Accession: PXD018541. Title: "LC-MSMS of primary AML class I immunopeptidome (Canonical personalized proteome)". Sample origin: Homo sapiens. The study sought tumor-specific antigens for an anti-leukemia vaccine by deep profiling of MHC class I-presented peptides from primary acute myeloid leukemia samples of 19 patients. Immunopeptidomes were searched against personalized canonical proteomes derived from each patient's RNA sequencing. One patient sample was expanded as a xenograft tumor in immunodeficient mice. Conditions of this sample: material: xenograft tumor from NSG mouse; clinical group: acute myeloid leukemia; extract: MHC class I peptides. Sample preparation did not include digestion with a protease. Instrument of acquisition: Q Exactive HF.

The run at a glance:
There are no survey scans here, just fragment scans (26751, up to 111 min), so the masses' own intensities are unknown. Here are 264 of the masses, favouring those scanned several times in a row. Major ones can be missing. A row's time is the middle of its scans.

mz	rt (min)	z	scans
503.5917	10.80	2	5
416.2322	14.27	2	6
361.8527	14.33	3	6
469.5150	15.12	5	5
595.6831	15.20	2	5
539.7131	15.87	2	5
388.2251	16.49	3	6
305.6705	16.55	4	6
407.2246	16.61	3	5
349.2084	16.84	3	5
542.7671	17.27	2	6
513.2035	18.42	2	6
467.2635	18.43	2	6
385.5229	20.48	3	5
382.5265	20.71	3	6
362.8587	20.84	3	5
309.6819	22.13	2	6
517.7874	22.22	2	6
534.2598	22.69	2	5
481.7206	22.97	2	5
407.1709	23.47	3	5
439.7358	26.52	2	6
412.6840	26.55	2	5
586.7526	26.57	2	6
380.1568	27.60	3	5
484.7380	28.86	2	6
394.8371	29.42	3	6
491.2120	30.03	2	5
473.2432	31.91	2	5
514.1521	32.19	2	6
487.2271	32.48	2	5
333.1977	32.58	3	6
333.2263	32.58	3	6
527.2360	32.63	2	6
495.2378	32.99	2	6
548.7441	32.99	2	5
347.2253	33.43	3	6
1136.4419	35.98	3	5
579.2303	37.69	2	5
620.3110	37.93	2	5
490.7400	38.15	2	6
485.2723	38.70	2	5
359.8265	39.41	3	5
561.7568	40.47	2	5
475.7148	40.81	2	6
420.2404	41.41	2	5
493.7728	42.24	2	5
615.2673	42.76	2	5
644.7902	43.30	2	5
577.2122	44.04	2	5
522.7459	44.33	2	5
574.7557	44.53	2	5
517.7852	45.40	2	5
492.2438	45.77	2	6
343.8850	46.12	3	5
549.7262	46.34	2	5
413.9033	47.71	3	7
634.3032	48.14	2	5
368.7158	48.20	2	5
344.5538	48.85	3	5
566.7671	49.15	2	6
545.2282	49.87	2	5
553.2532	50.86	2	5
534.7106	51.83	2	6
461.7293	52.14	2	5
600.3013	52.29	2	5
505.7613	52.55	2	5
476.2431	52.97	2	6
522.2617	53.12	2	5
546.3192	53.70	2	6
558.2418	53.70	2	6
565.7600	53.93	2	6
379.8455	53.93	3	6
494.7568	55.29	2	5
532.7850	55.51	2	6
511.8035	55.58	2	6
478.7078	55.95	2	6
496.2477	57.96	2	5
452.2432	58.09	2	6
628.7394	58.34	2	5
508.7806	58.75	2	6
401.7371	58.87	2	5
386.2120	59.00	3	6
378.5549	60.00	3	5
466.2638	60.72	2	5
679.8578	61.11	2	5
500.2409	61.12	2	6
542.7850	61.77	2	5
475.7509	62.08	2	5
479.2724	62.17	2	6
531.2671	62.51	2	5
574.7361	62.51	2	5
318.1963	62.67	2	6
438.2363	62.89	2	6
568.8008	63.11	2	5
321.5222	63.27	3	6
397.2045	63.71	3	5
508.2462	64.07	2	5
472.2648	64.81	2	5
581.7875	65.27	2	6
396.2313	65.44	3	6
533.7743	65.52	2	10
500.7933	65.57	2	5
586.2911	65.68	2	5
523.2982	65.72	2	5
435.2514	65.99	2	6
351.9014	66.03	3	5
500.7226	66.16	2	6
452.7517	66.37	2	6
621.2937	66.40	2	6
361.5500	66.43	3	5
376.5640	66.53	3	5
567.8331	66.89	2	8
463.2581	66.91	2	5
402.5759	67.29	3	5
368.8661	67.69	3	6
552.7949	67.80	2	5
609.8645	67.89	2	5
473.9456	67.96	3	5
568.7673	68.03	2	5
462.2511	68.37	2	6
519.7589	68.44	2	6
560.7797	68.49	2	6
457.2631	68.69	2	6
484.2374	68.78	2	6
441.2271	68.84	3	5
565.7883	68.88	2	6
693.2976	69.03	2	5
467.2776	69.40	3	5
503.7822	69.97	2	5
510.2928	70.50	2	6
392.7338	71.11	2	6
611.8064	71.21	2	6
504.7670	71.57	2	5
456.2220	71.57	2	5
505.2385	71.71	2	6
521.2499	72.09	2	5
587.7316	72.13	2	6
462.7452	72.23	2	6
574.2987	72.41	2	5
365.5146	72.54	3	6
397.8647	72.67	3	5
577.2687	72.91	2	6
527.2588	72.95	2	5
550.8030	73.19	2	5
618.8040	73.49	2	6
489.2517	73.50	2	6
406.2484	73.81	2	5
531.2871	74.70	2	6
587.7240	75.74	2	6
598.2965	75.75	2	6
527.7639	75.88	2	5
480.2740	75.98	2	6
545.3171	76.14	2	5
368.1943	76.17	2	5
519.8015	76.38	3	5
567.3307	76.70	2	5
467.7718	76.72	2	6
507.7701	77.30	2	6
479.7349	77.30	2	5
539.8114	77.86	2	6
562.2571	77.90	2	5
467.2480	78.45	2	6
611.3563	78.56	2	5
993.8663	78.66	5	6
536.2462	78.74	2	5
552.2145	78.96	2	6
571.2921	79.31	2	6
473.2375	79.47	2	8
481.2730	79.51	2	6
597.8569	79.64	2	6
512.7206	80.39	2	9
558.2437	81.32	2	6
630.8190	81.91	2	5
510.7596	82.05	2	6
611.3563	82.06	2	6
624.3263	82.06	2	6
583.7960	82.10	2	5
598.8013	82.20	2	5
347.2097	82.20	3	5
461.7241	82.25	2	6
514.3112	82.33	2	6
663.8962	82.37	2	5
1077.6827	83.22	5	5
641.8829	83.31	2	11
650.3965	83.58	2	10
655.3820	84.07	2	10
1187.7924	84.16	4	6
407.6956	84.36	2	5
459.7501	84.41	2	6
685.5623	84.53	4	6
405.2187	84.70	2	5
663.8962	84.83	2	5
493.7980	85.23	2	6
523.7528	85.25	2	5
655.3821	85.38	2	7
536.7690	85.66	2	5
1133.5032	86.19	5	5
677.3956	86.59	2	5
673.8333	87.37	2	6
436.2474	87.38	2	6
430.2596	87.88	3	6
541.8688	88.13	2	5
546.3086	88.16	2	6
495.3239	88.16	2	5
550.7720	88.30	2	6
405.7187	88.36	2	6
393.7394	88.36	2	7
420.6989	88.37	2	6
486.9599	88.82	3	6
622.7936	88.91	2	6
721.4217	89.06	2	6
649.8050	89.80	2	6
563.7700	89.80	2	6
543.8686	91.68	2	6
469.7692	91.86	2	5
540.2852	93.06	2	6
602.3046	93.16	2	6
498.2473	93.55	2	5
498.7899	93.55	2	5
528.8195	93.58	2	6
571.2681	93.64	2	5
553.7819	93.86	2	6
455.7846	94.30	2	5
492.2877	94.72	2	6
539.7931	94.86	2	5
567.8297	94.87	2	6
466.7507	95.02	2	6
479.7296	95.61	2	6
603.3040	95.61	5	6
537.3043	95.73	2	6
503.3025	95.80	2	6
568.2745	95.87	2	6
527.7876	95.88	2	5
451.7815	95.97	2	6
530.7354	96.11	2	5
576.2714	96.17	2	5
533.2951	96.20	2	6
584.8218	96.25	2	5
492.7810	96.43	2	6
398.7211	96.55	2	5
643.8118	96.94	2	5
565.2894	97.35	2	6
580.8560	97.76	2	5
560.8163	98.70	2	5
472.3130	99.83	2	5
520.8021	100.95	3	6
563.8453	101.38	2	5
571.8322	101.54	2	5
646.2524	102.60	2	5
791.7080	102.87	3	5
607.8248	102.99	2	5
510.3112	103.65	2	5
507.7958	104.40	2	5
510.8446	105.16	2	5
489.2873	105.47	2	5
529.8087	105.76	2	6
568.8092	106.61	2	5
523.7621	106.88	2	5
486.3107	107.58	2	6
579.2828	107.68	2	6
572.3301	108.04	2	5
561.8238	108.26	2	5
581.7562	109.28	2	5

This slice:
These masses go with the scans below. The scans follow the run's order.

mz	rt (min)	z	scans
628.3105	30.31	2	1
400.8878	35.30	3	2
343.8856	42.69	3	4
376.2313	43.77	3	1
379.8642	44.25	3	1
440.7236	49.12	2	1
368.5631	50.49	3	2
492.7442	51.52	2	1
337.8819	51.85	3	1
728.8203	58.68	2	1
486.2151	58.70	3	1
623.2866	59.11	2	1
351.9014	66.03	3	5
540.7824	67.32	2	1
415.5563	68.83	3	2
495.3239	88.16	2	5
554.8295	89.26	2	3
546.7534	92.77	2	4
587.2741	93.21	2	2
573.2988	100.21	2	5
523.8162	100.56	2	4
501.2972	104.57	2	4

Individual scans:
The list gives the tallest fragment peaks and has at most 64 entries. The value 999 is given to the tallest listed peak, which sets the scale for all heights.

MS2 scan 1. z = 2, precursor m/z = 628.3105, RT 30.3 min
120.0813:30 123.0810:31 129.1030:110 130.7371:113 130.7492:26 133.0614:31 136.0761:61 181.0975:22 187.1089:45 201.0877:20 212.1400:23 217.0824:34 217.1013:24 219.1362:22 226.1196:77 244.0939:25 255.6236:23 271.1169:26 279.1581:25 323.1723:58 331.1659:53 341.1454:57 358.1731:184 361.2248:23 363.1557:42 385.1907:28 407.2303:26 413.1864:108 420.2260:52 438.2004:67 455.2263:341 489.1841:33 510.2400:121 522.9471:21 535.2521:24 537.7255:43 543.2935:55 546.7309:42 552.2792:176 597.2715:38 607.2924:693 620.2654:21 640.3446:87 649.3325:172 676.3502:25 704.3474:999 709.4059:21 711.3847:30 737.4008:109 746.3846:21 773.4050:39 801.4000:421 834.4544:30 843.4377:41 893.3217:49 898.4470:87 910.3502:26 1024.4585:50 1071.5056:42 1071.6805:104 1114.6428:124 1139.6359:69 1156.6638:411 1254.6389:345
Best candidate: M(+15.99)PPAPPPPPPQN
Posterior probability: 98%
Peak identities:
120.0813 30 unknown
123.0810 31 unknown
129.1030 110 unknown
130.7371 113 unknown
130.7492 26 unknown
133.0614 31 y1
136.0761 61 unknown
181.0975 22 b2-CH4SO
187.1089 45 unknown
201.0877 20 unknown
212.1400 23 unknown
217.0824 34 unknown
217.1013 24 a2
219.1362 22 unknown
226.1196 77 internal-PQ
244.0939 25 y2-NH3
255.6236 23 unknown
271.1169 26 unknown
279.1581 25 unknown
323.1723 58 internal-PPQ
331.1659 53 unknown
341.1454 57 y3-NH3
358.1731 184 y3
361.2248 23 unknown
363.1557 42 unknown
385.1907 28 a4
407.2303 26 unknown
413.1864 108 b4
420.2260 52 internal-PPPQ
438.2004 67 y4-NH3
455.2263 341 y4
489.1841 33 unknown
510.2400 121 b5
522.9471 21 unknown
535.2521 24 y5-NH3
537.7255 43 unknown
543.2935 55 b6-CH4SO
546.7309 42 unknown
552.2792 176 y5
597.2715 38 unknown
607.2924 693 b6
620.2654 21 unknown
640.3446 87 b7-CH4SO
649.3325 172 y6
676.3502 25 a7
704.3474 999 b7
709.4059 21 unknown
711.3847 30 unknown
737.4008 109 b8-CH4SO
746.3846 21 y7
773.4050 39 a8
801.4000 421 b8
834.4544 30 b9-CH4SO
843.4377 41 y8
893.3217 49 unknown
898.4470 87 b9
910.3502 26 unknown
1024.4585 50 unknown
1071.5056 42 unknown
1071.6805 104 unknown
1114.6428 124 unknown
1139.6359 69 unknown
1156.6638 411 unknown
1254.6389 345 unknown

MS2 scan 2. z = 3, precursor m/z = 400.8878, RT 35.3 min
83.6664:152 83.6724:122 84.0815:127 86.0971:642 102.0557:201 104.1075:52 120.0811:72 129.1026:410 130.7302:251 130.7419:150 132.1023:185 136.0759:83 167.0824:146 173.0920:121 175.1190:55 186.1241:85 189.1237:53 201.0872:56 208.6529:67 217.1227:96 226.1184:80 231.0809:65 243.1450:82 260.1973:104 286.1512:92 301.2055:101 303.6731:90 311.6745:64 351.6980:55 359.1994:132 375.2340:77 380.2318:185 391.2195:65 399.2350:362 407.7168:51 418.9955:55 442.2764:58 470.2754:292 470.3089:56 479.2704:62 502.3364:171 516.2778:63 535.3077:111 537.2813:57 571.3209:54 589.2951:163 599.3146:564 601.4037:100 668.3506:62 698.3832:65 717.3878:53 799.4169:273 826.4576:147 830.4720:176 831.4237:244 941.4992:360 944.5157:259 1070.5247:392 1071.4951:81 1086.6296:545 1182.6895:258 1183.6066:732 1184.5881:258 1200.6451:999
Best candidate: no confident match

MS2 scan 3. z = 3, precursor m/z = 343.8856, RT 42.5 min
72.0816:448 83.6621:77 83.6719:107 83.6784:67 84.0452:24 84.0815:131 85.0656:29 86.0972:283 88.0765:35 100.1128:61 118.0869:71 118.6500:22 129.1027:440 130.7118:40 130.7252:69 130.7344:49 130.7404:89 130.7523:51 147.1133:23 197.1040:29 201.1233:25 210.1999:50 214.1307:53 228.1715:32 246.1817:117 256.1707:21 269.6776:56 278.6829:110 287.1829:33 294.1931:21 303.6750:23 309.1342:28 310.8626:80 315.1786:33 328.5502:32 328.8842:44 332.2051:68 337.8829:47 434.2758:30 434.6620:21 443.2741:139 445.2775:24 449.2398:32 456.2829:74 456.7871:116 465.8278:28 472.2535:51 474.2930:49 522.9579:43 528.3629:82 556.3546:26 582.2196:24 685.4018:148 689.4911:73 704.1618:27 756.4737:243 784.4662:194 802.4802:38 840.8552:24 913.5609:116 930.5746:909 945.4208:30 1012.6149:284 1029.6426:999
Best candidate: GRTKLEVKV
Posterior probability: 99%
Peak identities:
72.0816 448 imm(V)
83.6621 77 unknown
83.6719 107 unknown
83.6784 67 unknown
84.0452 24 imm(E-H2O)
84.0815 131 imm(K-NH3)
85.0656 29 unknown
86.0972 283 imm(L/I)
88.0765 35 unknown
100.1128 61 unknown
118.0869 71 y1
118.6500 22 unknown
129.1027 440 unknown
130.7118 40 unknown
130.7252 69 unknown
130.7344 49 unknown
130.7404 89 unknown
130.7523 51 unknown
147.1133 23 unknown
197.1040 29 b2-NH3
201.1233 25 unknown
210.1999 50 unknown
214.1307 53 b2
228.1715 32 y2-H2O
246.1817 117 y2
256.1707 21 unknown
269.6776 56 b5-H2O^2
278.6829 110 b5^2
287.1829 33 a3
294.1931 21 y5^2
303.6750 23 unknown
309.1342 28 unknown
310.8626 80 unknown
315.1786 33 b3
328.5502 32 unknown
328.8842 44 unknown
332.2051 68 unknown
337.8829 47 parent-H2O^3
434.2758 30 unknown
434.6620 21 unknown
443.2741 139 b4
445.2775 24 unknown
449.2398 32 unknown
456.2829 74 y4-H2O
456.7871 116 b8^2
465.8278 28 unknown
472.2535 51 unknown
474.2930 49 y4
522.9579 43 unknown
528.3629 82 a5
556.3546 26 b5
582.2196 24 unknown
685.4018 148 b6
689.4911 73 unknown
704.1618 27 unknown
756.4737 243 a7
784.4662 194 b7
802.4802 38 unknown
840.8552 24 unknown
913.5609 116 unknown
930.5746 909 unknown
945.4208 30 unknown
1012.6149 284 unknown
1029.6426 999 parent

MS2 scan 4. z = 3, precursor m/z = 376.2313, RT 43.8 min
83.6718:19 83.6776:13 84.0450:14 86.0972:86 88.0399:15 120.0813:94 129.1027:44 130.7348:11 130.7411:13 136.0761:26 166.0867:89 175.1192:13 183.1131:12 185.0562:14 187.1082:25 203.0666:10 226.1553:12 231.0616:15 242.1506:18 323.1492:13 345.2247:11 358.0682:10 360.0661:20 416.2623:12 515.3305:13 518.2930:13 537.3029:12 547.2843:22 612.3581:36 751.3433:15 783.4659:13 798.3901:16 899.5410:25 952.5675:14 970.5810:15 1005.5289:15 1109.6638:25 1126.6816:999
Best candidate: ARLRDVLQR
Posterior probability: 90%
Peak identities:
83.6718 19 unknown
83.6776 13 unknown
84.0450 14 imm(Q-NH3)
86.0972 86 imm(L/I)
88.0399 15 imm(D)
120.0813 94 unknown
129.1027 44 unknown
130.7348 11 unknown
130.7411 13 unknown
136.0761 26 unknown
166.0867 89 unknown
175.1192 13 y1
183.1131 12 unknown
185.0562 14 unknown
187.1082 25 unknown
203.0666 10 unknown
226.1553 12 unknown
231.0616 15 unknown
242.1506 18 unknown
323.1492 13 unknown
345.2247 11 unknown
358.0682 10 unknown
360.0661 20 unknown
416.2623 12 y3
515.3305 13 y4
518.2930 13 unknown
537.3029 12 unknown
547.2843 22 unknown
612.3581 36 b5
751.3433 15 unknown
783.4659 13 unknown
798.3901 16 unknown
899.5410 25 y7
952.5675 14 b8
970.5810 15 unknown
1005.5289 15 unknown
1109.6638 25 unknown
1126.6816 999 parent

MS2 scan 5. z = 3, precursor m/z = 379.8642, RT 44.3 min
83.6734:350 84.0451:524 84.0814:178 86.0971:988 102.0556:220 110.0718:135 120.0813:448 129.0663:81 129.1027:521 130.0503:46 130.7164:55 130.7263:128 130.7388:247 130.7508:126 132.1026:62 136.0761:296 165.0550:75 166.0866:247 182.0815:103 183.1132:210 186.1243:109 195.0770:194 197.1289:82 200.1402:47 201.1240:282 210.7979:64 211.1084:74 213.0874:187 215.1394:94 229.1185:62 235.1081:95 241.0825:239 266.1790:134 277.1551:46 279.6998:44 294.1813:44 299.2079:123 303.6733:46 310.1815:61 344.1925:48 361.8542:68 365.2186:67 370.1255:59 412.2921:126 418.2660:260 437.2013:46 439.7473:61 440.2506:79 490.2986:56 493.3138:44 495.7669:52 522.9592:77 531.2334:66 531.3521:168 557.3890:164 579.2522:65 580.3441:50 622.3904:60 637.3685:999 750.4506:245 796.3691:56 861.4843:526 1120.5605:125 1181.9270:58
Best candidate: EEELGSKAKF
Posterior probability: 99%
Peak identities:
83.6734 350 unknown
84.0451 524 imm(E-H2O)
84.0814 178 imm(K-NH3)
86.0971 988 imm(L/I)
102.0556 220 a1
110.0718 135 unknown
120.0813 448 imm(F)
129.0663 81 unknown
129.1027 521 unknown
130.0503 46 unknown
130.7164 55 unknown
130.7263 128 unknown
130.7388 247 unknown
130.7508 126 unknown
132.1026 62 unknown
136.0761 296 unknown
165.0550 75 unknown
166.0866 247 y1
182.0815 103 unknown
183.1132 210 y3^2
186.1243 109 unknown
195.0770 194 unknown
197.1289 82 unknown
200.1402 47 internal-KA
201.1240 282 unknown
210.7979 64 unknown
211.1084 74 unknown
213.0874 187 unknown
215.1394 94 unknown
229.1185 62 unknown
235.1081 95 unknown
241.0825 239 b2-H2O
266.1790 134 unknown
277.1551 46 y2-NH3
279.6998 44 unknown
294.1813 44 y2
299.2079 123 unknown
303.6733 46 unknown
310.1815 61 y6-H2O^2
344.1925 48 internal-GSKA
361.8542 68 unknown
365.2186 67 y3
370.1255 59 b3-H2O
412.2921 126 unknown
418.2660 260 unknown
437.2013 46 unknown
439.7473 61 unknown
440.2506 79 y8^2
490.2986 56 unknown
493.3138 44 y4
495.7669 52 y9-H2O^2
522.9592 77 unknown
531.2334 66 unknown
531.3521 168 unknown
557.3890 164 unknown
579.2522 65 unknown
580.3441 50 y5
622.3904 60 unknown
637.3685 999 y6
750.4506 245 y7
796.3691 56 unknown
861.4843 526 y8-H2O
1120.5605 125 unknown
1181.9270 58 unknown

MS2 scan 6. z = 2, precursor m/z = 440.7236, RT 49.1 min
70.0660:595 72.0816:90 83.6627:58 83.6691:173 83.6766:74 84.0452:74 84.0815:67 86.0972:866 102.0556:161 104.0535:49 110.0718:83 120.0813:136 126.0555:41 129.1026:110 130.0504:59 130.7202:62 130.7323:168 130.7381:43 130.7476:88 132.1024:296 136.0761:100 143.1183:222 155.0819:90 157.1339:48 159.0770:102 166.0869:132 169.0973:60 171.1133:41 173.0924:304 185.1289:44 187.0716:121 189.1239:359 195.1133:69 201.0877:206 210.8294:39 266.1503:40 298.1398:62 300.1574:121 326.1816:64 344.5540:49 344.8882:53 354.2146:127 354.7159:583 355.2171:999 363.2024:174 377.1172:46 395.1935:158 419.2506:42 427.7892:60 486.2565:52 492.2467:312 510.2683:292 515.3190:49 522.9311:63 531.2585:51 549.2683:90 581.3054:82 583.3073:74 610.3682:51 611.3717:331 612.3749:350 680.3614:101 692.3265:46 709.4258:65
Best candidate: AEPPPAEGL
Posterior probability: 99%
Peak identities:
70.0660 595 imm(P)
72.0816 90 unknown
83.6627 58 unknown
83.6691 173 unknown
83.6766 74 unknown
84.0452 74 imm(E-H2O)
84.0815 67 unknown
86.0972 866 imm(L/I)
102.0556 161 imm(E)
104.0535 49 unknown
110.0718 83 unknown
120.0813 136 unknown
126.0555 41 unknown
129.1026 110 unknown
130.0504 59 unknown
130.7202 62 unknown
130.7323 168 unknown
130.7381 43 unknown
130.7476 88 unknown
132.1024 296 y1
136.0761 100 unknown
143.1183 222 unknown
155.0819 90 unknown
157.1339 48 unknown
159.0770 102 unknown
166.0869 132 unknown
169.0973 60 unknown
171.1133 41 y2-H2O
173.0924 304 a2
185.1289 44 unknown
187.0716 121 unknown
189.1239 359 y2
195.1133 69 unknown
201.0877 206 b2
210.8294 39 unknown
266.1503 40 internal-PPA
298.1398 62 b3
300.1574 121 y3-H2O
326.1816 64 unknown
344.5540 49 unknown
344.8882 53 unknown
354.2146 127 unknown
354.7159 583 unknown
355.2171 999 unknown
363.2024 174 internal-PPPA
377.1172 46 unknown
395.1935 158 b4
419.2506 42 unknown
427.7892 60 unknown
486.2565 52 y5
492.2467 312 b5
510.2683 292 unknown
515.3190 49 unknown
522.9311 63 unknown
531.2585 51 unknown
549.2683 90 internal-PPPAEG
581.3054 82 unknown
583.3073 74 y6
610.3682 51 unknown
611.3717 331 unknown
612.3749 350 unknown
680.3614 101 y7
692.3265 46 b7
709.4258 65 unknown

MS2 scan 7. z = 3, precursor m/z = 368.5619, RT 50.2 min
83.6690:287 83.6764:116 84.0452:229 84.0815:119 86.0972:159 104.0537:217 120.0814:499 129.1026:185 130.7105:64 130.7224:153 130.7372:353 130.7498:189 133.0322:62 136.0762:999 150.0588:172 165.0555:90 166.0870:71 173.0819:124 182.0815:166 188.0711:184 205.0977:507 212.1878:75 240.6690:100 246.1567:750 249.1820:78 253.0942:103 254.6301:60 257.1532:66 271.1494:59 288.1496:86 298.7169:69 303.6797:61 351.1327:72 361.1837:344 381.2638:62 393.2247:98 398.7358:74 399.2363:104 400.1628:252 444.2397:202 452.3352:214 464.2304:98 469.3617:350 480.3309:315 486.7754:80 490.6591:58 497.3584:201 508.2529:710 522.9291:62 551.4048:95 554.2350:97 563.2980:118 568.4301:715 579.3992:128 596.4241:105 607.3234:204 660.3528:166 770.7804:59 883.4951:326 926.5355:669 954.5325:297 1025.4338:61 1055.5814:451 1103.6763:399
Best candidate: KRLVVFDAR
Posterior probability: 99%
Peak identities:
83.6690 287 unknown
83.6764 116 unknown
84.0452 229 unknown
84.0815 119 imm(K-NH3)
86.0972 159 imm(L/I)
104.0537 217 unknown
120.0814 499 imm(F)
129.1026 185 unknown
130.7105 64 unknown
130.7224 153 unknown
130.7372 353 unknown
130.7498 189 unknown
133.0322 62 unknown
136.0762 999 unknown
150.0588 172 unknown
165.0555 90 unknown
166.0870 71 unknown
173.0819 124 unknown
182.0815 166 unknown
188.0711 184 unknown
205.0977 507 unknown
212.1878 75 unknown
240.6690 100 b4-NH3^2
246.1567 750 y2
249.1820 78 b4^2
253.0942 103 unknown
254.6301 60 y4^2
257.1532 66 unknown
271.1494 59 unknown
288.1496 86 unknown
298.7169 69 b5^2
303.6797 61 unknown
351.1327 72 unknown
361.1837 344 y3
381.2638 62 b3-NH3
393.2247 98 unknown
398.7358 74 unknown
399.2363 104 unknown
400.1628 252 unknown
444.2397 202 unknown
452.3352 214 unknown
464.2304 98 unknown
469.3617 350 a4
480.3309 315 b4-NH3
486.7754 80 unknown
490.6591 58 unknown
497.3584 201 b4
508.2529 710 y4
522.9291 62 unknown
551.4048 95 unknown
554.2350 97 unknown
563.2980 118 unknown
568.4301 715 a5
579.3992 128 b5-NH3
596.4241 105 b5
607.3234 204 y5
660.3528 166 unknown
770.7804 59 unknown
883.4951 326 unknown
926.5355 669 unknown
954.5325 297 unknown
1025.4338 61 unknown
1055.5814 451 unknown
1103.6763 399 parent
Probably mixed in: MRVGPVRSAM, 3+, precursor 368.53. Ions: 150.0588 y1; 288.1496 b2; 444.2397 b4; 464.2304 y4; 563.2980 y5; 660.3528 y6; 883.4951 b8; 954.5325 b9

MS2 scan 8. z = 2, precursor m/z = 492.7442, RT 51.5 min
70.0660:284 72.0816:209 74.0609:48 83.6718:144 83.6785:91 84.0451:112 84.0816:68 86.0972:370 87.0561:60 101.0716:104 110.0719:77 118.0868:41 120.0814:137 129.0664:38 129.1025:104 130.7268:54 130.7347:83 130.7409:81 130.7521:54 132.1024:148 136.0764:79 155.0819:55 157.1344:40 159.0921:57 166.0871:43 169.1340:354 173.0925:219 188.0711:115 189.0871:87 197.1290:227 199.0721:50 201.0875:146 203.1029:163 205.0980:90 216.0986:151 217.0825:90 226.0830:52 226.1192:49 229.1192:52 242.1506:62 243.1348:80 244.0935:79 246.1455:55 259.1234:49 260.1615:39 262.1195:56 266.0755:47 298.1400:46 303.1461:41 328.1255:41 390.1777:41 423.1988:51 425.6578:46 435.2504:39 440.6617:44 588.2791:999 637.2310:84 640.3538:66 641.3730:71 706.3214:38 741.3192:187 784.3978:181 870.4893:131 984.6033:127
Best candidate: AEPVPTSHF
Posterior probability: 99%
Peak identities:
70.0660 284 imm(P)
72.0816 209 imm(V)
74.0609 48 imm(T)
83.6718 144 unknown
83.6785 91 unknown
84.0451 112 imm(E-H2O)
84.0816 68 unknown
86.0972 370 unknown
87.0561 60 unknown
101.0716 104 unknown
110.0719 77 imm(H)
118.0868 41 unknown
120.0814 137 imm(F)
129.0664 38 unknown
129.1025 104 unknown
130.7268 54 unknown
130.7347 83 unknown
130.7409 81 unknown
130.7521 54 unknown
132.1024 148 unknown
136.0764 79 unknown
155.0819 55 unknown
157.1344 40 unknown
159.0921 57 unknown
166.0871 43 y1
169.1340 354 unknown
173.0925 219 a2
188.0711 115 unknown
189.0871 87 unknown
197.1290 227 unknown
199.0721 50 unknown
201.0875 146 b2
203.1029 163 unknown
205.0980 90 unknown
216.0986 151 unknown
217.0825 90 unknown
226.0830 52 unknown
226.1192 49 unknown
229.1192 52 unknown
242.1506 62 unknown
243.1348 80 unknown
244.0935 79 unknown
246.1455 55 unknown
259.1234 49 unknown
260.1615 39 unknown
262.1195 56 unknown
266.0755 47 unknown
298.1400 46 b3
303.1461 41 y2
328.1255 41 unknown
390.1777 41 y3
423.1988 51 internal-PTSH
425.6578 46 unknown
435.2504 39 unknown
440.6617 44 unknown
588.2791 999 y5
637.2310 84 unknown
640.3538 66 unknown
641.3730 71 unknown
706.3214 38 unknown
741.3192 187 unknown
784.3978 181 y7
870.4893 131 unknown
984.6033 127 unknown

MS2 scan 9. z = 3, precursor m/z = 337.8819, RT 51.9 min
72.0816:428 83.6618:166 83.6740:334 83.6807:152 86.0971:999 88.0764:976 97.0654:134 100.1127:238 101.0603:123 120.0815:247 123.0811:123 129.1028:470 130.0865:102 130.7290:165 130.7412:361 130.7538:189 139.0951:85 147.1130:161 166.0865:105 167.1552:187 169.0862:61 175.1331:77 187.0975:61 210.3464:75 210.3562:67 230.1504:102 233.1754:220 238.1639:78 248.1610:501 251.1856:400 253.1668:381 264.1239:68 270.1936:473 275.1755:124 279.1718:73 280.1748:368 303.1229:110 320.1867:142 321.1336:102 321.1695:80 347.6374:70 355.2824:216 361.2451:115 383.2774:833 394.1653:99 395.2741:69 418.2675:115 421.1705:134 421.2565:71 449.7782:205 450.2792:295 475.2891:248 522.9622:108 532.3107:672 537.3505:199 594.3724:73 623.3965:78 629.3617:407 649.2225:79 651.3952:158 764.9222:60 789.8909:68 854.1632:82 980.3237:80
Best candidate: IRIPGGGITK
Posterior probability: 99%
Peak identities:
72.0816 428 unknown
83.6618 166 unknown
83.6740 334 unknown
83.6807 152 unknown
86.0971 999 imm(L/I)
88.0764 976 unknown
97.0654 134 unknown
100.1127 238 unknown
101.0603 123 unknown
120.0815 247 unknown
123.0811 123 unknown
129.1028 470 y1-H2O
130.0865 102 y1-NH3
130.7290 165 unknown
130.7412 361 unknown
130.7538 189 unknown
139.0951 85 unknown
147.1130 161 y1
166.0865 105 unknown
167.1552 187 unknown
169.0862 61 unknown
175.1331 77 unknown
187.0975 61 unknown
210.3464 75 unknown
210.3562 67 unknown
230.1504 102 y2-H2O
233.1754 220 unknown
238.1639 78 unknown
248.1610 501 y2
251.1856 400 unknown
253.1668 381 b2-NH3
264.1239 68 unknown
270.1936 473 b2
275.1755 124 unknown
279.1718 73 unknown
280.1748 368 unknown
303.1229 110 unknown
320.1867 142 unknown
321.1336 102 unknown
321.1695 80 unknown
347.6374 70 unknown
355.2824 216 a3
361.2451 115 y3
383.2774 833 b3
394.1653 99 unknown
395.2741 69 unknown
418.2675 115 y4
421.1705 134 unknown
421.2565 71 unknown
449.7782 205 y9^2
450.2792 295 unknown
475.2891 248 y5
522.9622 108 unknown
532.3107 672 y6
537.3505 199 b5
594.3724 73 b6
623.3965 78 a7
629.3617 407 y7
649.2225 79 unknown
651.3952 158 b7
764.9222 60 unknown
789.8909 68 unknown
854.1632 82 unknown
980.3237 80 unknown

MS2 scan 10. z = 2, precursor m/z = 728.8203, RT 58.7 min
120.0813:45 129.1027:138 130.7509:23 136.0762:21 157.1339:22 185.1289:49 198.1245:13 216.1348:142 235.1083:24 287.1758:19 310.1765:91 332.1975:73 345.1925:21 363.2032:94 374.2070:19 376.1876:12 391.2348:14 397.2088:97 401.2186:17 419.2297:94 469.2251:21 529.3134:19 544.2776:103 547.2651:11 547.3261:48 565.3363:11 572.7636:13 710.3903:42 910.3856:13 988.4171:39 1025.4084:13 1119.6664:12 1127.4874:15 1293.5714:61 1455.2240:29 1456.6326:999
Best candidate: FQRDYYDRMY
Posterior probability: 90%
Peak identities:
120.0813 45 imm(F)
129.1027 138 unknown
130.7509 23 unknown
136.0762 21 imm(Y)
157.1339 22 unknown
185.1289 49 unknown
198.1245 13 unknown
216.1348 142 unknown
235.1083 24 unknown
287.1758 19 unknown
310.1765 91 unknown
332.1975 73 unknown
345.1925 21 unknown
363.2032 94 unknown
374.2070 19 unknown
376.1876 12 unknown
391.2348 14 unknown
397.2088 97 unknown
401.2186 17 unknown
419.2297 94 unknown
469.2251 21 y3
529.3134 19 unknown
544.2776 103 unknown
547.2651 11 b4
547.3261 48 unknown
565.3363 11 unknown
572.7636 13 b8^2
710.3903 42 unknown
910.3856 13 y6
988.4171 39 b7
1025.4084 13 y7
1119.6664 12 unknown
1127.4874 15 b8-NH3
1293.5714 61 unknown
1455.2240 29 unknown
1456.6326 999 parent

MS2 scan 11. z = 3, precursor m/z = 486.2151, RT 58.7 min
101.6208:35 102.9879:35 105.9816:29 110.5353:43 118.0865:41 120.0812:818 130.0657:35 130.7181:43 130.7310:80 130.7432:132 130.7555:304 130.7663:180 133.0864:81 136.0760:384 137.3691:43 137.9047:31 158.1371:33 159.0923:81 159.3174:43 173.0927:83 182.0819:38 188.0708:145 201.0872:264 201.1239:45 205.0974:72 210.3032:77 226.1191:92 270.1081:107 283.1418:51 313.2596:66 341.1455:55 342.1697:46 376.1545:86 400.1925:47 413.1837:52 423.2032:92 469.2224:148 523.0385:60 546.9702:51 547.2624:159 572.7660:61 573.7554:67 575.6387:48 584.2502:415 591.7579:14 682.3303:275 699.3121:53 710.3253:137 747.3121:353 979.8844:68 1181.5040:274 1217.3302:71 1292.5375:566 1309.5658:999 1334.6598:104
The same neutral mass as scan 10, at another charge and at about the same time. The peaks in common include scan 10's b4, b8^2 and y3.
Best candidate: FQRDYYDRMY
Posterior probability: 99%
Peak identities:
101.6208 35 unknown
102.9879 35 unknown
105.9816 29 unknown
110.5353 43 unknown
118.0865 41 unknown
120.0812 818 imm(F)
130.0657 35 unknown
130.7181 43 unknown
130.7310 80 unknown
130.7432 132 unknown
130.7555 304 unknown
130.7663 180 unknown
133.0864 81 unknown
136.0760 384 imm(Y)
137.3691 43 unknown
137.9047 31 unknown
158.1371 33 unknown
159.0923 81 unknown
159.3174 43 unknown
173.0927 83 unknown
182.0819 38 y1
188.0708 145 unknown
201.0872 264 unknown
201.1239 45 unknown
205.0974 72 unknown
210.3032 77 unknown
226.1191 92 unknown
270.1081 107 unknown
283.1418 51 unknown
313.2596 66 unknown
341.1455 55 unknown
342.1697 46 unknown
376.1545 86 unknown
400.1925 47 internal-QRD
413.1837 52 unknown
423.2032 92 unknown
469.2224 148 y3
523.0385 60 unknown
546.9702 51 unknown
547.2624 159 b4
572.7660 61 b8^2
573.7554 67 unknown
575.6387 48 unknown
584.2502 415 y4
591.7579 14 unknown
682.3303 275 a5
699.3121 53 unknown
710.3253 137 b5
747.3121 353 y5
979.8844 68 unknown
1181.5040 274 y8
1217.3302 71 unknown
1292.5375 566 y9-NH3
1309.5658 999 y9
1334.6598 104 unknown

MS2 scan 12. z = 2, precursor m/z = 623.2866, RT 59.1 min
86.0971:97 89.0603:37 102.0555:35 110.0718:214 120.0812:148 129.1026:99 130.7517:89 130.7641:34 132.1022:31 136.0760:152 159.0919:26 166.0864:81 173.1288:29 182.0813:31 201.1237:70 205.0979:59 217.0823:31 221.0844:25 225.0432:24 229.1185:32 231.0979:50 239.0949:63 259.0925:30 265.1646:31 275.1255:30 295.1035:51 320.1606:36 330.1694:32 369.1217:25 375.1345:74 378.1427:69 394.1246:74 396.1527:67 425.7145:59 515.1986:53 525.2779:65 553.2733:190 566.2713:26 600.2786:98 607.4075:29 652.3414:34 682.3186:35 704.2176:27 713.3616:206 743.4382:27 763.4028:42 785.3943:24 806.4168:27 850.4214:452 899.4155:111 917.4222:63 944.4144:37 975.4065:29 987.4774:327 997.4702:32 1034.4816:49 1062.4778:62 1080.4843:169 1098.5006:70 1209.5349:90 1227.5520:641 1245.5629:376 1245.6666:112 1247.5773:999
Best candidate: EEHHLRDYF
Posterior probability: 99%
Peak identities:
86.0971 97 imm(L/I)
89.0603 37 unknown
102.0555 35 a1
110.0718 214 imm(H)
120.0812 148 imm(F)
129.1026 99 unknown
130.7517 89 unknown
130.7641 34 unknown
132.1022 31 unknown
136.0760 152 imm(Y)
159.0919 26 unknown
166.0864 81 y1
173.1288 29 unknown
182.0813 31 unknown
201.1237 70 unknown
205.0979 59 unknown
217.0823 31 unknown
221.0844 25 unknown
225.0432 24 unknown
229.1185 32 unknown
231.0979 50 a2
239.0949 63 unknown
259.0925 30 b2
265.1646 31 unknown
275.1255 30 unknown
295.1035 51 unknown
320.1606 36 unknown
330.1694 32 unknown
369.1217 25 unknown
375.1345 74 unknown
378.1427 69 b3-H2O
394.1246 74 unknown
396.1527 67 b3
425.7145 59 y6^2
515.1986 53 b4-H2O
525.2779 65 unknown
553.2733 190 unknown
566.2713 26 unknown
600.2786 98 y4
607.4075 29 unknown
652.3414 34 unknown
682.3186 35 unknown
704.2176 27 unknown
713.3616 206 y5
743.4382 27 unknown
763.4028 42 unknown
785.3943 24 unknown
806.4168 27 unknown
850.4214 452 y6
899.4155 111 b7-H2O
917.4222 63 b7
944.4144 37 unknown
975.4065 29 unknown
987.4774 327 y7
997.4702 32 unknown
1034.4816 49 unknown
1062.4778 62 b8-H2O
1080.4843 169 b8
1098.5006 70 unknown
1209.5349 90 unknown
1227.5520 641 unknown
1245.5629 376 parent
1245.6666 112 unknown
1247.5773 999 unknown

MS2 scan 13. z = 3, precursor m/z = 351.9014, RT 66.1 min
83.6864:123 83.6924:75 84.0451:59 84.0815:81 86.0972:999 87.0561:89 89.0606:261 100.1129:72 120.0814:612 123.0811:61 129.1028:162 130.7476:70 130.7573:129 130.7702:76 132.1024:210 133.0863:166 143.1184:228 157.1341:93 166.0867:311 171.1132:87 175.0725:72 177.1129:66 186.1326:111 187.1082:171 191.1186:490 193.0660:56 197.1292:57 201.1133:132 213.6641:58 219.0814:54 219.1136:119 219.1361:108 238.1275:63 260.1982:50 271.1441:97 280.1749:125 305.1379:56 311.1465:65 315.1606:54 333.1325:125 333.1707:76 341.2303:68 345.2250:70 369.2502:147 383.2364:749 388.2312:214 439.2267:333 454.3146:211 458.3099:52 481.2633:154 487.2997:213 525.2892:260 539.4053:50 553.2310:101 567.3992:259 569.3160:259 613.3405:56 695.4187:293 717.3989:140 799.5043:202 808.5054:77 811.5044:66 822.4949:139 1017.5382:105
Best candidate: ARIILVNVR
Posterior probability: 75%
Not ruled out: LARLLRGAAL (prob. 25%)
More than one sequence is compatible with the scan.
Peak identities (best match):
83.6864 123 unknown
83.6924 75 unknown
84.0451 59 unknown
84.0815 81 unknown
86.0972 999 imm(L/I)
87.0561 89 imm(N)
89.0606 261 unknown
100.1129 72 unknown
120.0814 612 unknown
123.0811 61 unknown
129.1028 162 unknown
130.7476 70 unknown
130.7573 129 unknown
130.7702 76 unknown
132.1024 210 unknown
133.0863 166 unknown
143.1184 228 unknown
157.1341 93 unknown
166.0867 311 unknown
171.1132 87 unknown
175.0725 72 unknown
177.1129 66 unknown
186.1326 111 unknown
187.1082 171 unknown
191.1186 490 unknown
193.0660 56 unknown
197.1292 57 unknown
201.1133 132 unknown
213.6641 58 unknown
219.0814 54 unknown
219.1136 119 unknown
219.1361 108 unknown
238.1275 63 unknown
260.1982 50 unknown
271.1441 97 unknown
280.1749 125 unknown
305.1379 56 unknown
311.1465 65 unknown
315.1606 54 unknown
333.1325 125 unknown
333.1707 76 unknown
341.2303 68 b3
345.2250 70 unknown
369.2502 147 unknown
383.2364 749 unknown
388.2312 214 y3
439.2267 333 unknown
454.3146 211 b4
458.3099 52 unknown
481.2633 154 unknown
487.2997 213 y4
525.2892 260 unknown
539.4053 50 a5
553.2310 101 unknown
567.3992 259 b5
569.3160 259 unknown
613.3405 56 unknown
695.4187 293 unknown
717.3989 140 unknown
799.5043 202 unknown
808.5054 77 unknown
811.5044 66 unknown
822.4949 139 unknown
1017.5382 105 unknown

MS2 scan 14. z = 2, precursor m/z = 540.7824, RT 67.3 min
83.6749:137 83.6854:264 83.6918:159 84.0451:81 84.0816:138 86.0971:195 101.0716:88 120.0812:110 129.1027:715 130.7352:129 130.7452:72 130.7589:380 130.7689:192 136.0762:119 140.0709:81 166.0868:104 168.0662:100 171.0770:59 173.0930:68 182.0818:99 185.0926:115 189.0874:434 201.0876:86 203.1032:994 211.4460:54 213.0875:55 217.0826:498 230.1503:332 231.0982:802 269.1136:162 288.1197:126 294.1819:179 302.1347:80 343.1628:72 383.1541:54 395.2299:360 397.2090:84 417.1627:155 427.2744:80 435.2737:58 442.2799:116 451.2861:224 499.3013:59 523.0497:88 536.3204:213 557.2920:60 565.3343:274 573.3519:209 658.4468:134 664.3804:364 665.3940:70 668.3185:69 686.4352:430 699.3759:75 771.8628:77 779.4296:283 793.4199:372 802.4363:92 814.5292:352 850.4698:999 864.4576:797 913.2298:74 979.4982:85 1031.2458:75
Best candidate: TEADVGITKF
Posterior probability: 99%
Peak identities:
83.6749 137 unknown
83.6854 264 unknown
83.6918 159 unknown
84.0451 81 imm(E-H2O)
84.0816 138 imm(K-NH3)
86.0971 195 imm(L/I)
101.0716 88 unknown
120.0812 110 imm(F)
129.1027 715 unknown
130.7352 129 unknown
130.7452 72 unknown
130.7589 380 unknown
130.7689 192 unknown
136.0762 119 unknown
140.0709 81 unknown
166.0868 104 y1
168.0662 100 unknown
171.0770 59 unknown
173.0930 68 unknown
182.0818 99 unknown
185.0926 115 unknown
189.0874 434 unknown
201.0876 86 unknown
203.1032 994 a2
211.4460 54 unknown
213.0875 55 b2-H2O
217.0826 498 unknown
230.1503 332 unknown
231.0982 802 b2
269.1136 162 unknown
288.1197 126 unknown
294.1819 179 y2
302.1347 80 b3
343.1628 72 internal-ADVG
383.1541 54 unknown
395.2299 360 y3
397.2090 84 unknown
417.1627 155 b4
427.2744 80 unknown
435.2737 58 unknown
442.2799 116 unknown
451.2861 224 unknown
499.3013 59 unknown
523.0497 88 unknown
536.3204 213 unknown
557.2920 60 unknown
565.3343 274 y5
573.3519 209 unknown
658.4468 134 unknown
664.3804 364 unknown
665.3940 70 unknown
668.3185 69 unknown
686.4352 430 unknown
699.3759 75 unknown
771.8628 77 unknown
779.4296 283 y7
793.4199 372 unknown
802.4363 92 unknown
814.5292 352 unknown
850.4698 999 y8
864.4576 797 unknown
913.2298 74 unknown
979.4982 85 unknown
1031.2458 75 unknown
Probably mixed in: SEAEQTLRF, 2+, precursor 540.77. Ions: 217.0826 b2; 288.1197 b3; 435.2737 y3; 536.3204 y4; 664.3804 y5; 793.4199 y6; 864.4576 y7

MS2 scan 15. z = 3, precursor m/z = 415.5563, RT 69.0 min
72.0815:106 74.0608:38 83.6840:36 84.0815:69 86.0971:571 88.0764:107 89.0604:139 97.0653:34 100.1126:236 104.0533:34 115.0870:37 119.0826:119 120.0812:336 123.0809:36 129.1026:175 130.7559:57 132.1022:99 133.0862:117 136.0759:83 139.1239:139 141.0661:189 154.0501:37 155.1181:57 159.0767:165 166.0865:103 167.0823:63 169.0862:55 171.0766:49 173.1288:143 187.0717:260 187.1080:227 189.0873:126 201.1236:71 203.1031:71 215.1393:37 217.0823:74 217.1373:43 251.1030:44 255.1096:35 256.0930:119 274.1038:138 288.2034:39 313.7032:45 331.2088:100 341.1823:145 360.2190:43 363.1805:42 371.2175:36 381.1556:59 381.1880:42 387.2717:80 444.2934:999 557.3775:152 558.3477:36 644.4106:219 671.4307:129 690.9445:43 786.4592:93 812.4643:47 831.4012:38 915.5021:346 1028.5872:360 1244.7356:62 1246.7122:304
Best candidate: SELEDNIRRL
Posterior probability: 99%
Peak identities:
72.0815 106 unknown
74.0608 38 unknown
83.6840 36 unknown
84.0815 69 unknown
86.0971 571 imm(L/I)
88.0764 107 unknown
89.0604 139 unknown
97.0653 34 unknown
100.1126 236 unknown
104.0533 34 unknown
115.0870 37 unknown
119.0826 119 unknown
120.0812 336 unknown
123.0809 36 unknown
129.1026 175 unknown
130.7559 57 unknown
132.1022 99 y1
133.0862 117 unknown
136.0759 83 unknown
139.1239 139 unknown
141.0661 189 unknown
154.0501 37 unknown
155.1181 57 unknown
159.0767 165 unknown
166.0865 103 unknown
167.0823 63 unknown
169.0862 55 unknown
171.0766 49 unknown
173.1288 143 unknown
187.0717 260 unknown
187.1080 227 unknown
189.0873 126 a2
201.1236 71 unknown
203.1031 71 unknown
215.1393 37 unknown
217.0823 74 b2
217.1373 43 unknown
251.1030 44 unknown
255.1096 35 unknown
256.0930 119 unknown
274.1038 138 unknown
288.2034 39 y2
313.7032 45 unknown
331.2088 100 unknown
341.1823 145 unknown
360.2190 43 unknown
363.1805 42 unknown
371.2175 36 unknown
381.1556 59 unknown
381.1880 42 unknown
387.2717 80 unknown
444.2934 999 unknown
557.3775 152 unknown
558.3477 36 unknown
644.4106 219 unknown
671.4307 129 y5
690.9445 43 unknown
786.4592 93 y6
812.4643 47 unknown
831.4012 38 unknown
915.5021 346 y7
1028.5872 360 y8
1244.7356 62 unknown
1246.7122 304 unknown

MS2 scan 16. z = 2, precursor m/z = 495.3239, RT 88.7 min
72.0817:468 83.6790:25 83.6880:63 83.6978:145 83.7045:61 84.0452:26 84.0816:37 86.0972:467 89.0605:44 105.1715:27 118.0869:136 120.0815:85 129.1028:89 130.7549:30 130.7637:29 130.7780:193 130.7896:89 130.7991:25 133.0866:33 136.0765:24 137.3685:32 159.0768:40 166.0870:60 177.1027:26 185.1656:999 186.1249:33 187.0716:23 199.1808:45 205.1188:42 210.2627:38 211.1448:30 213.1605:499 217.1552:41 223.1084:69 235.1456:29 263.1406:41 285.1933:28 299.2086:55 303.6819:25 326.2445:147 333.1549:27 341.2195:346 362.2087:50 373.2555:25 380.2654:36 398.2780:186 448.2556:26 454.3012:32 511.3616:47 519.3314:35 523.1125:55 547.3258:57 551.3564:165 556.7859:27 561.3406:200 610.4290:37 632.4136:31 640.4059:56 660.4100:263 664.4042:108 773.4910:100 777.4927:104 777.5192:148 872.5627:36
Best candidate: VLLGKVYVV
Posterior probability: 99%
Peak identities:
72.0817 468 imm(V)
83.6790 25 unknown
83.6880 63 unknown
83.6978 145 unknown
83.7045 61 unknown
84.0452 26 unknown
84.0816 37 imm(K-NH3)
86.0972 467 imm(L/I)
89.0605 44 unknown
105.1715 27 unknown
118.0869 136 y1
120.0815 85 unknown
129.1028 89 unknown
130.7549 30 unknown
130.7637 29 unknown
130.7780 193 unknown
130.7896 89 unknown
130.7991 25 unknown
133.0866 33 unknown
136.0765 24 imm(Y)
137.3685 32 unknown
159.0768 40 unknown
166.0870 60 unknown
177.1027 26 unknown
185.1656 999 a2
186.1249 33 internal-GK
187.0716 23 unknown
199.1808 45 unknown
205.1188 42 unknown
210.2627 38 unknown
211.1448 30 unknown
213.1605 499 b2
217.1552 41 y2
223.1084 69 unknown
235.1456 29 internal-VY-CO
263.1406 41 internal-VY
285.1933 28 internal-GKV
299.2086 55 internal-LGK
303.6819 25 unknown
326.2445 147 b3
333.1549 27 unknown
341.2195 346 unknown
362.2087 50 y3-H2O
373.2555 25 unknown
380.2654 36 unknown
398.2780 186 internal-LGKV
448.2556 26 internal-GKVY
454.3012 32 unknown
511.3616 47 b5
519.3314 35 unknown
523.1125 55 unknown
547.3258 57 unknown
551.3564 165 unknown
556.7859 27 unknown
561.3406 200 unknown
610.4290 37 b6
632.4136 31 unknown
640.4059 56 unknown
660.4100 263 unknown
664.4042 108 y6
773.4910 100 b7
777.4927 104 y7
777.5192 148 unknown
872.5627 36 b8

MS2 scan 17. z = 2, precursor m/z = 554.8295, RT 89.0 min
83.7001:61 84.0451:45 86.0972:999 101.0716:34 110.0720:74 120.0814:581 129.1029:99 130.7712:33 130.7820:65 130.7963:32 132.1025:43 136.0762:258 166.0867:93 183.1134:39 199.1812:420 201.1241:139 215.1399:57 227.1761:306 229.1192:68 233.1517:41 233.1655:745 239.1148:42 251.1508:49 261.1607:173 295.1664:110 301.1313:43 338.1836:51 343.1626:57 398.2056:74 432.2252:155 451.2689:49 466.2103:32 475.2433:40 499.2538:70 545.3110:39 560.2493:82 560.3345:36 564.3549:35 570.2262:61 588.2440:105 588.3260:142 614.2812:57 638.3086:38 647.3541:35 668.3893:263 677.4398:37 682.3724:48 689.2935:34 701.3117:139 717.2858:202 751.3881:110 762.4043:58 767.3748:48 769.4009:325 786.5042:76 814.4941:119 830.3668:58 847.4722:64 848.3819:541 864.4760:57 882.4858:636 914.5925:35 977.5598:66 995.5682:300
Best candidate: ILLSHLHYL
Posterior probability: 99%
Peak identities:
83.7001 61 unknown
84.0451 45 unknown
86.0972 999 imm(L/I)
101.0716 34 unknown
110.0720 74 imm(H)
120.0814 581 unknown
129.1029 99 unknown
130.7712 33 unknown
130.7820 65 unknown
130.7963 32 unknown
132.1025 43 y1
136.0762 258 imm(Y)
166.0867 93 unknown
183.1134 39 internal-LS-H2O
199.1812 420 a2
201.1241 139 internal-LS
215.1399 57 unknown
227.1761 306 b2
229.1192 68 unknown
233.1517 41 unknown
233.1655 745 unknown
239.1148 42 unknown
251.1508 49 internal-HL
261.1607 173 unknown
295.1664 110 y2
301.1313 43 internal-HY
338.1836 51 internal-LSH
343.1626 57 unknown
398.2056 74 unknown
432.2252 155 y3
451.2689 49 internal-LLSH
466.2103 32 unknown
475.2433 40 internal-SHLH
499.2538 70 unknown
545.3110 39 y4
560.2493 82 unknown
560.3345 36 unknown
564.3549 35 b5
570.2262 61 unknown
588.2440 105 unknown
588.3260 142 unknown
614.2812 57 unknown
638.3086 38 unknown
647.3541 35 unknown
668.3893 263 unknown
677.4398 37 b6
682.3724 48 y5
689.2935 34 unknown
701.3117 139 unknown
717.2858 202 unknown
751.3881 110 y6-H2O
762.4043 58 unknown
767.3748 48 unknown
769.4009 325 y6
786.5042 76 a7
814.4941 119 b7
830.3668 58 unknown
847.4722 64 unknown
848.3819 541 unknown
864.4760 57 y7-H2O
882.4858 636 y7
914.5925 35 unknown
977.5598 66 b8
995.5682 300 y8
Probably mixed in: FIFSDTHEL, 2+, precursor 554.77. Ions: 261.1607 b2; 398.2056 y3; 499.2538 y4; 614.2812 y5; 701.3117 y6; 848.3819 y7

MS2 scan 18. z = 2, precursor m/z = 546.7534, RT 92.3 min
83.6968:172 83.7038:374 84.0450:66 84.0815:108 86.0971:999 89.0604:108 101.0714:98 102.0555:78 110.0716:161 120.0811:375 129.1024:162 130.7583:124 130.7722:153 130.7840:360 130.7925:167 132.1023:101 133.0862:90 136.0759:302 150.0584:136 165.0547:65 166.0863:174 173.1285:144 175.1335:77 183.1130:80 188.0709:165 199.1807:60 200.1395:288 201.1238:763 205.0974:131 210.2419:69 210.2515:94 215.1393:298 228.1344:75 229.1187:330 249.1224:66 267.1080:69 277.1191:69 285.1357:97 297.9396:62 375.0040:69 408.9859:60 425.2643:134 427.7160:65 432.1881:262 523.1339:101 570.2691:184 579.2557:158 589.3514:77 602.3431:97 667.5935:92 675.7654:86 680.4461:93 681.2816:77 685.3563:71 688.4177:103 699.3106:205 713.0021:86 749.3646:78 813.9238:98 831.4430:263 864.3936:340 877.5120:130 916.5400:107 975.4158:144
Best candidate: VEDGLFHEF
Posterior probability: 99%
Peak identities:
83.6968 172 unknown
83.7038 374 unknown
84.0450 66 imm(E-H2O)
84.0815 108 unknown
86.0971 999 imm(L/I)
89.0604 108 unknown
101.0714 98 unknown
102.0555 78 imm(E)
110.0716 161 imm(H)
120.0811 375 imm(F)
129.1024 162 unknown
130.7583 124 unknown
130.7722 153 unknown
130.7840 360 unknown
130.7925 167 unknown
132.1023 101 unknown
133.0862 90 unknown
136.0759 302 unknown
150.0584 136 unknown
165.0547 65 unknown
166.0863 174 y1
173.1285 144 unknown
175.1335 77 unknown
183.1130 80 unknown
188.0709 165 unknown
199.1807 60 unknown
200.1395 288 unknown
201.1238 763 a2
205.0974 131 unknown
210.2419 69 unknown
210.2515 94 unknown
215.1393 298 unknown
228.1344 75 unknown
229.1187 330 b2
249.1224 66 unknown
267.1080 69 unknown
277.1191 69 y2-H2O
285.1357 97 unknown
297.9396 62 unknown
375.0040 69 unknown
408.9859 60 unknown
425.2643 134 unknown
427.7160 65 unknown
432.1881 262 y3
523.1339 101 unknown
570.2691 184 unknown
579.2557 158 y4
589.3514 77 unknown
602.3431 97 unknown
667.5935 92 unknown
675.7654 86 unknown
680.4461 93 unknown
681.2816 77 unknown
685.3563 71 unknown
688.4177 103 unknown
699.3106 205 unknown
713.0021 86 unknown
749.3646 78 y6
813.9238 98 unknown
831.4430 263 unknown
864.3936 340 y7
877.5120 130 unknown
916.5400 107 unknown
975.4158 144 y8-H2O

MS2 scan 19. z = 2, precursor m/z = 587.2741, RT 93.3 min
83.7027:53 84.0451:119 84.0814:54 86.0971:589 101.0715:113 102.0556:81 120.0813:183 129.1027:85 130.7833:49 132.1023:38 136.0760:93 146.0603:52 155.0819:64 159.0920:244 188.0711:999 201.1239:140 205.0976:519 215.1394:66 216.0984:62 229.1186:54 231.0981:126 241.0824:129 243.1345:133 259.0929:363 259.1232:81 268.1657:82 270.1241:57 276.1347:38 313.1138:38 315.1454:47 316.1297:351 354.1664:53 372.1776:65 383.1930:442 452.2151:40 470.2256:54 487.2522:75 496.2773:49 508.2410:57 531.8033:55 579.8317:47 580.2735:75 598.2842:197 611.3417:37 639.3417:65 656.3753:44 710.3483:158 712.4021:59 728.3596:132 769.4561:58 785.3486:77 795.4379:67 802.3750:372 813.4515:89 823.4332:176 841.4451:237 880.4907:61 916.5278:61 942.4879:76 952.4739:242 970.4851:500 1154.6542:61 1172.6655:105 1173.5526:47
Best candidate: EELPGLDSQW
Posterior probability: 90%
Peak identities:
83.7027 53 unknown
84.0451 119 imm(E-H2O)
84.0814 54 unknown
86.0971 589 imm(L/I)
101.0715 113 imm(Q)
102.0556 81 a1
120.0813 183 unknown
129.1027 85 unknown
130.7833 49 unknown
132.1023 38 unknown
136.0760 93 unknown
146.0603 52 unknown
155.0819 64 unknown
159.0920 244 imm(W)
188.0711 999 unknown
201.1239 140 unknown
205.0976 519 y1
215.1394 66 unknown
216.0984 62 unknown
229.1186 54 unknown
231.0981 126 a2
241.0824 129 b2-H2O
243.1345 133 unknown
259.0929 363 b2
259.1232 81 unknown
268.1657 82 internal-LPG
270.1241 57 unknown
276.1347 38 unknown
313.1138 38 unknown
315.1454 47 y2-H2O
316.1297 351 y2-NH3
354.1664 53 b3-H2O
372.1776 65 b3
383.1930 442 internal-PGLD
452.2151 40 unknown
470.2256 54 internal-PGLDS
487.2522 75 unknown
496.2773 49 unknown
508.2410 57 b5-H2O
531.8033 55 unknown
579.8317 47 unknown
580.2735 75 unknown
598.2842 197 internal-PGLDSQ
611.3417 37 a6
639.3417 65 b6
656.3753 44 unknown
710.3483 158 unknown
712.4021 59 unknown
728.3596 132 unknown
769.4561 58 unknown
785.3486 77 y7-NH3
795.4379 67 unknown
802.3750 372 y7
813.4515 89 unknown
823.4332 176 unknown
841.4451 237 unknown
880.4907 61 unknown
916.5278 61 unknown
942.4879 76 unknown
952.4739 242 unknown
970.4851 500 unknown
1154.6542 61 unknown
1172.6655 105 unknown
1173.5526 47 parent

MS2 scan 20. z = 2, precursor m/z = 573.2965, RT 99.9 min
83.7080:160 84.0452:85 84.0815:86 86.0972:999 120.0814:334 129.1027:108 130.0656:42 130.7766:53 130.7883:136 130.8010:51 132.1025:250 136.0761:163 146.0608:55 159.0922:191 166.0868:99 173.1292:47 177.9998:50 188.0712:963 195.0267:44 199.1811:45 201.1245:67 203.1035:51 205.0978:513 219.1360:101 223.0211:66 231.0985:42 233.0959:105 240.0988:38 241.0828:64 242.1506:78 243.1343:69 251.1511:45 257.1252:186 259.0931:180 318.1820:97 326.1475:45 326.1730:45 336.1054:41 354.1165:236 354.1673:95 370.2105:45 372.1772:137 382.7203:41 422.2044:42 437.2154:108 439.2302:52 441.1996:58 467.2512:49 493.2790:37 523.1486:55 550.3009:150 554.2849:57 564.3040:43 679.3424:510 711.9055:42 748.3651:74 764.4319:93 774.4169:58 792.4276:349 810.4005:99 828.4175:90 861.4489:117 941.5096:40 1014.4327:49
Best candidate: EEILQQSLW
Posterior probability: 99%
Peak identities:
83.7080 160 unknown
84.0452 85 imm(E-H2O)
84.0815 86 unknown
86.0972 999 imm(L/I)
120.0814 334 unknown
129.1027 108 unknown
130.0656 42 unknown
130.7766 53 unknown
130.7883 136 unknown
130.8010 51 unknown
132.1025 250 unknown
136.0761 163 unknown
146.0608 55 unknown
159.0922 191 imm(W)
166.0868 99 unknown
173.1292 47 unknown
177.9998 50 unknown
188.0712 963 unknown
195.0267 44 unknown
199.1811 45 unknown
201.1245 67 unknown
203.1035 51 unknown
205.0978 513 y1
219.1360 101 unknown
223.0211 66 unknown
231.0985 42 a2
233.0959 105 unknown
240.0988 38 unknown
241.0828 64 b2-H2O
242.1506 78 unknown
243.1343 69 unknown
251.1511 45 unknown
257.1252 186 unknown
259.0931 180 b2
318.1820 97 y2
326.1475 45 unknown
326.1730 45 unknown
336.1054 41 unknown
354.1165 236 unknown
354.1673 95 b3-H2O
370.2105 45 internal-LQQ
372.1772 137 b3
382.7203 41 unknown
422.2044 42 unknown
437.2154 108 unknown
439.2302 52 unknown
441.1996 58 unknown
467.2512 49 b4-H2O
493.2790 37 unknown
523.1486 55 unknown
550.3009 150 unknown
554.2849 57 unknown
564.3040 43 unknown
679.3424 510 unknown
711.9055 42 unknown
748.3651 74 unknown
764.4319 93 unknown
774.4169 58 y6
792.4276 349 unknown
810.4005 99 b7-H2O
828.4175 90 b7
861.4489 117 unknown
941.5096 40 unknown
1014.4327 49 unknown

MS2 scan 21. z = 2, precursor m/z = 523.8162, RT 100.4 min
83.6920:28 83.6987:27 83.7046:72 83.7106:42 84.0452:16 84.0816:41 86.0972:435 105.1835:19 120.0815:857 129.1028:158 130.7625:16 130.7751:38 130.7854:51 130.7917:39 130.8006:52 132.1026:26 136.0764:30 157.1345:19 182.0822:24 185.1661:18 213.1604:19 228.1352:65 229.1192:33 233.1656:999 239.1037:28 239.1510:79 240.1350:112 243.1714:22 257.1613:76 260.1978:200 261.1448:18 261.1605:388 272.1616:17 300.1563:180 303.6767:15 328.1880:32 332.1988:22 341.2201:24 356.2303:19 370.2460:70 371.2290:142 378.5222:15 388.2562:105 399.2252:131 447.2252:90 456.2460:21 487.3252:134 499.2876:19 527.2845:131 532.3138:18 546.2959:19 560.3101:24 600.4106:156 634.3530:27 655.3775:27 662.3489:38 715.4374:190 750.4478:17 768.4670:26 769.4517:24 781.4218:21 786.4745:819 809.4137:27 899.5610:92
Best candidate: FLADIVQKL
Posterior probability: 99%
Peak identities:
83.6920 28 unknown
83.6987 27 unknown
83.7046 72 unknown
83.7106 42 unknown
84.0452 16 imm(Q-NH3)
84.0816 41 imm(K-NH3)
86.0972 435 imm(L/I)
105.1835 19 unknown
120.0815 857 imm(F)
129.1028 158 unknown
130.7625 16 unknown
130.7751 38 unknown
130.7854 51 unknown
130.7917 39 unknown
130.8006 52 unknown
132.1026 26 y1
136.0764 30 unknown
157.1345 19 unknown
182.0822 24 unknown
185.1661 18 internal-IV-CO
213.1604 19 internal-IV
228.1352 65 internal-VQ
229.1192 33 internal-DI
233.1656 999 a2
239.1037 28 unknown
239.1510 79 unknown
240.1350 112 unknown
243.1714 22 y2-NH3
257.1613 76 internal-QK
260.1978 200 y2
261.1448 18 unknown
261.1605 388 b2
272.1616 17 unknown
300.1563 180 internal-LAD
303.6767 15 unknown
328.1880 32 internal-DIV
332.1988 22 b3
341.2201 24 internal-IVQ
356.2303 19 internal-VQK
370.2460 70 y3-H2O
371.2290 142 y3-NH3
378.5222 15 unknown
388.2562 105 y3
399.2252 131 internal-ADIV
447.2252 90 b4
456.2460 21 internal-DIVQ
487.3252 134 y4
499.2876 19 unknown
527.2845 131 unknown
532.3138 18 a5
546.2959 19 unknown
560.3101 24 b5
600.4106 156 y5
634.3530 27 unknown
655.3775 27 unknown
662.3489 38 unknown
715.4374 190 y6
750.4478 17 unknown
768.4670 26 y7-H2O
769.4517 24 y7-NH3
781.4218 21 unknown
786.4745 819 y7
809.4137 27 unknown
899.5610 92 y8

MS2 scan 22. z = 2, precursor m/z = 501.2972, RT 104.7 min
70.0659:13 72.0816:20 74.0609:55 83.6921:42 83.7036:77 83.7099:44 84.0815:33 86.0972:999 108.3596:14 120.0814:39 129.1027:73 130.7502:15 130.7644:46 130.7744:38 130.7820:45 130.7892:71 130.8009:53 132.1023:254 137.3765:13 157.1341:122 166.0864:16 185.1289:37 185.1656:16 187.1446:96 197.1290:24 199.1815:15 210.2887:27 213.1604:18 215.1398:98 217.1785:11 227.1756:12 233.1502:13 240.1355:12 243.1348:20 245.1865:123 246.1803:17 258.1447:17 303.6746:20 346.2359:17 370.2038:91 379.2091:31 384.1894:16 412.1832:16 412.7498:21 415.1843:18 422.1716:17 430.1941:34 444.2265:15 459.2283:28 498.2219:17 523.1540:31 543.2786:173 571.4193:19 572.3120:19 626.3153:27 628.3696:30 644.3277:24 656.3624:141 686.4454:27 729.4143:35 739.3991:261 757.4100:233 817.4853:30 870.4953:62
Best candidate: KEGDLITLL
Posterior probability: 99%
Peak identities:
70.0659 13 unknown
72.0816 20 unknown
74.0609 55 imm(T)
83.6921 42 unknown
83.7036 77 unknown
83.7099 44 unknown
84.0815 33 imm(K-NH3)
86.0972 999 imm(L/I)
108.3596 14 unknown
120.0814 39 unknown
129.1027 73 unknown
130.7502 15 unknown
130.7644 46 unknown
130.7744 38 unknown
130.7820 45 unknown
130.7892 71 unknown
130.8009 53 unknown
132.1023 254 y1
137.3765 13 unknown
157.1341 122 unknown
166.0864 16 unknown
185.1289 37 unknown
185.1656 16 unknown
187.1446 96 internal-IT-CO
197.1290 24 internal-IT-H2O
199.1815 15 unknown
210.2887 27 unknown
213.1604 18 unknown
215.1398 98 internal-IT
217.1785 11 unknown
227.1756 12 y2-H2O
233.1502 13 unknown
240.1355 12 b2-H2O
243.1348 20 unknown
245.1865 123 y2
246.1803 17 unknown
258.1447 17 b2
303.6746 20 unknown
346.2359 17 y3
370.2038 91 b7-H2O^2
379.2091 31 b7^2
384.1894 16 unknown
412.1832 16 b4-H2O
412.7498 21 unknown
415.1843 18 internal-EGDL
422.1716 17 unknown
430.1941 34 b4
444.2265 15 unknown
459.2283 28 unknown
498.2219 17 unknown
523.1540 31 unknown
543.2786 173 b5
571.4193 19 unknown
572.3120 19 unknown
626.3153 27 unknown
628.3696 30 a6
644.3277 24 unknown
656.3624 141 b6
686.4454 27 unknown
729.4143 35 a7
739.3991 261 b7-H2O
757.4100 233 b7
817.4853 30 unknown
870.4953 62 b8

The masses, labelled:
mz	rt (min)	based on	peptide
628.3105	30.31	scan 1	M(+15.99)PPAPPPPPPQN
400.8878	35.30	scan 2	not assigned
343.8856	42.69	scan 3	GRTKLEVKV
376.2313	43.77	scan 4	ARLRDVLQR
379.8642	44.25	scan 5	EEELGSKAKF
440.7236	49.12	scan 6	AEPPPAEGL
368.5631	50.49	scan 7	KRLVVFDAR
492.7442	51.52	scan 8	AEPVPTSHF
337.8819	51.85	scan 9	IRIPGGGITK
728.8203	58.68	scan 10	FQRDYYDRMY
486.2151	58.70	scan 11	FQRDYYDRMY
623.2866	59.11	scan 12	EEHHLRDYF
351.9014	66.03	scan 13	ARIILVNVR (uncertain)
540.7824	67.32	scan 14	TEADVGITKF
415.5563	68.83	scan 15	SELEDNIRRL
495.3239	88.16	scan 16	VLLGKVYVV
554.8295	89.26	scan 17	ILLSHLHYL
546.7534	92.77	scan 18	VEDGLFHEF
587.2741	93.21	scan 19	EELPGLDSQW
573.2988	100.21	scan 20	EEILQQSLW
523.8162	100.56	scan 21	FLADIVQKL
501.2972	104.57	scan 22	KEGDLITLL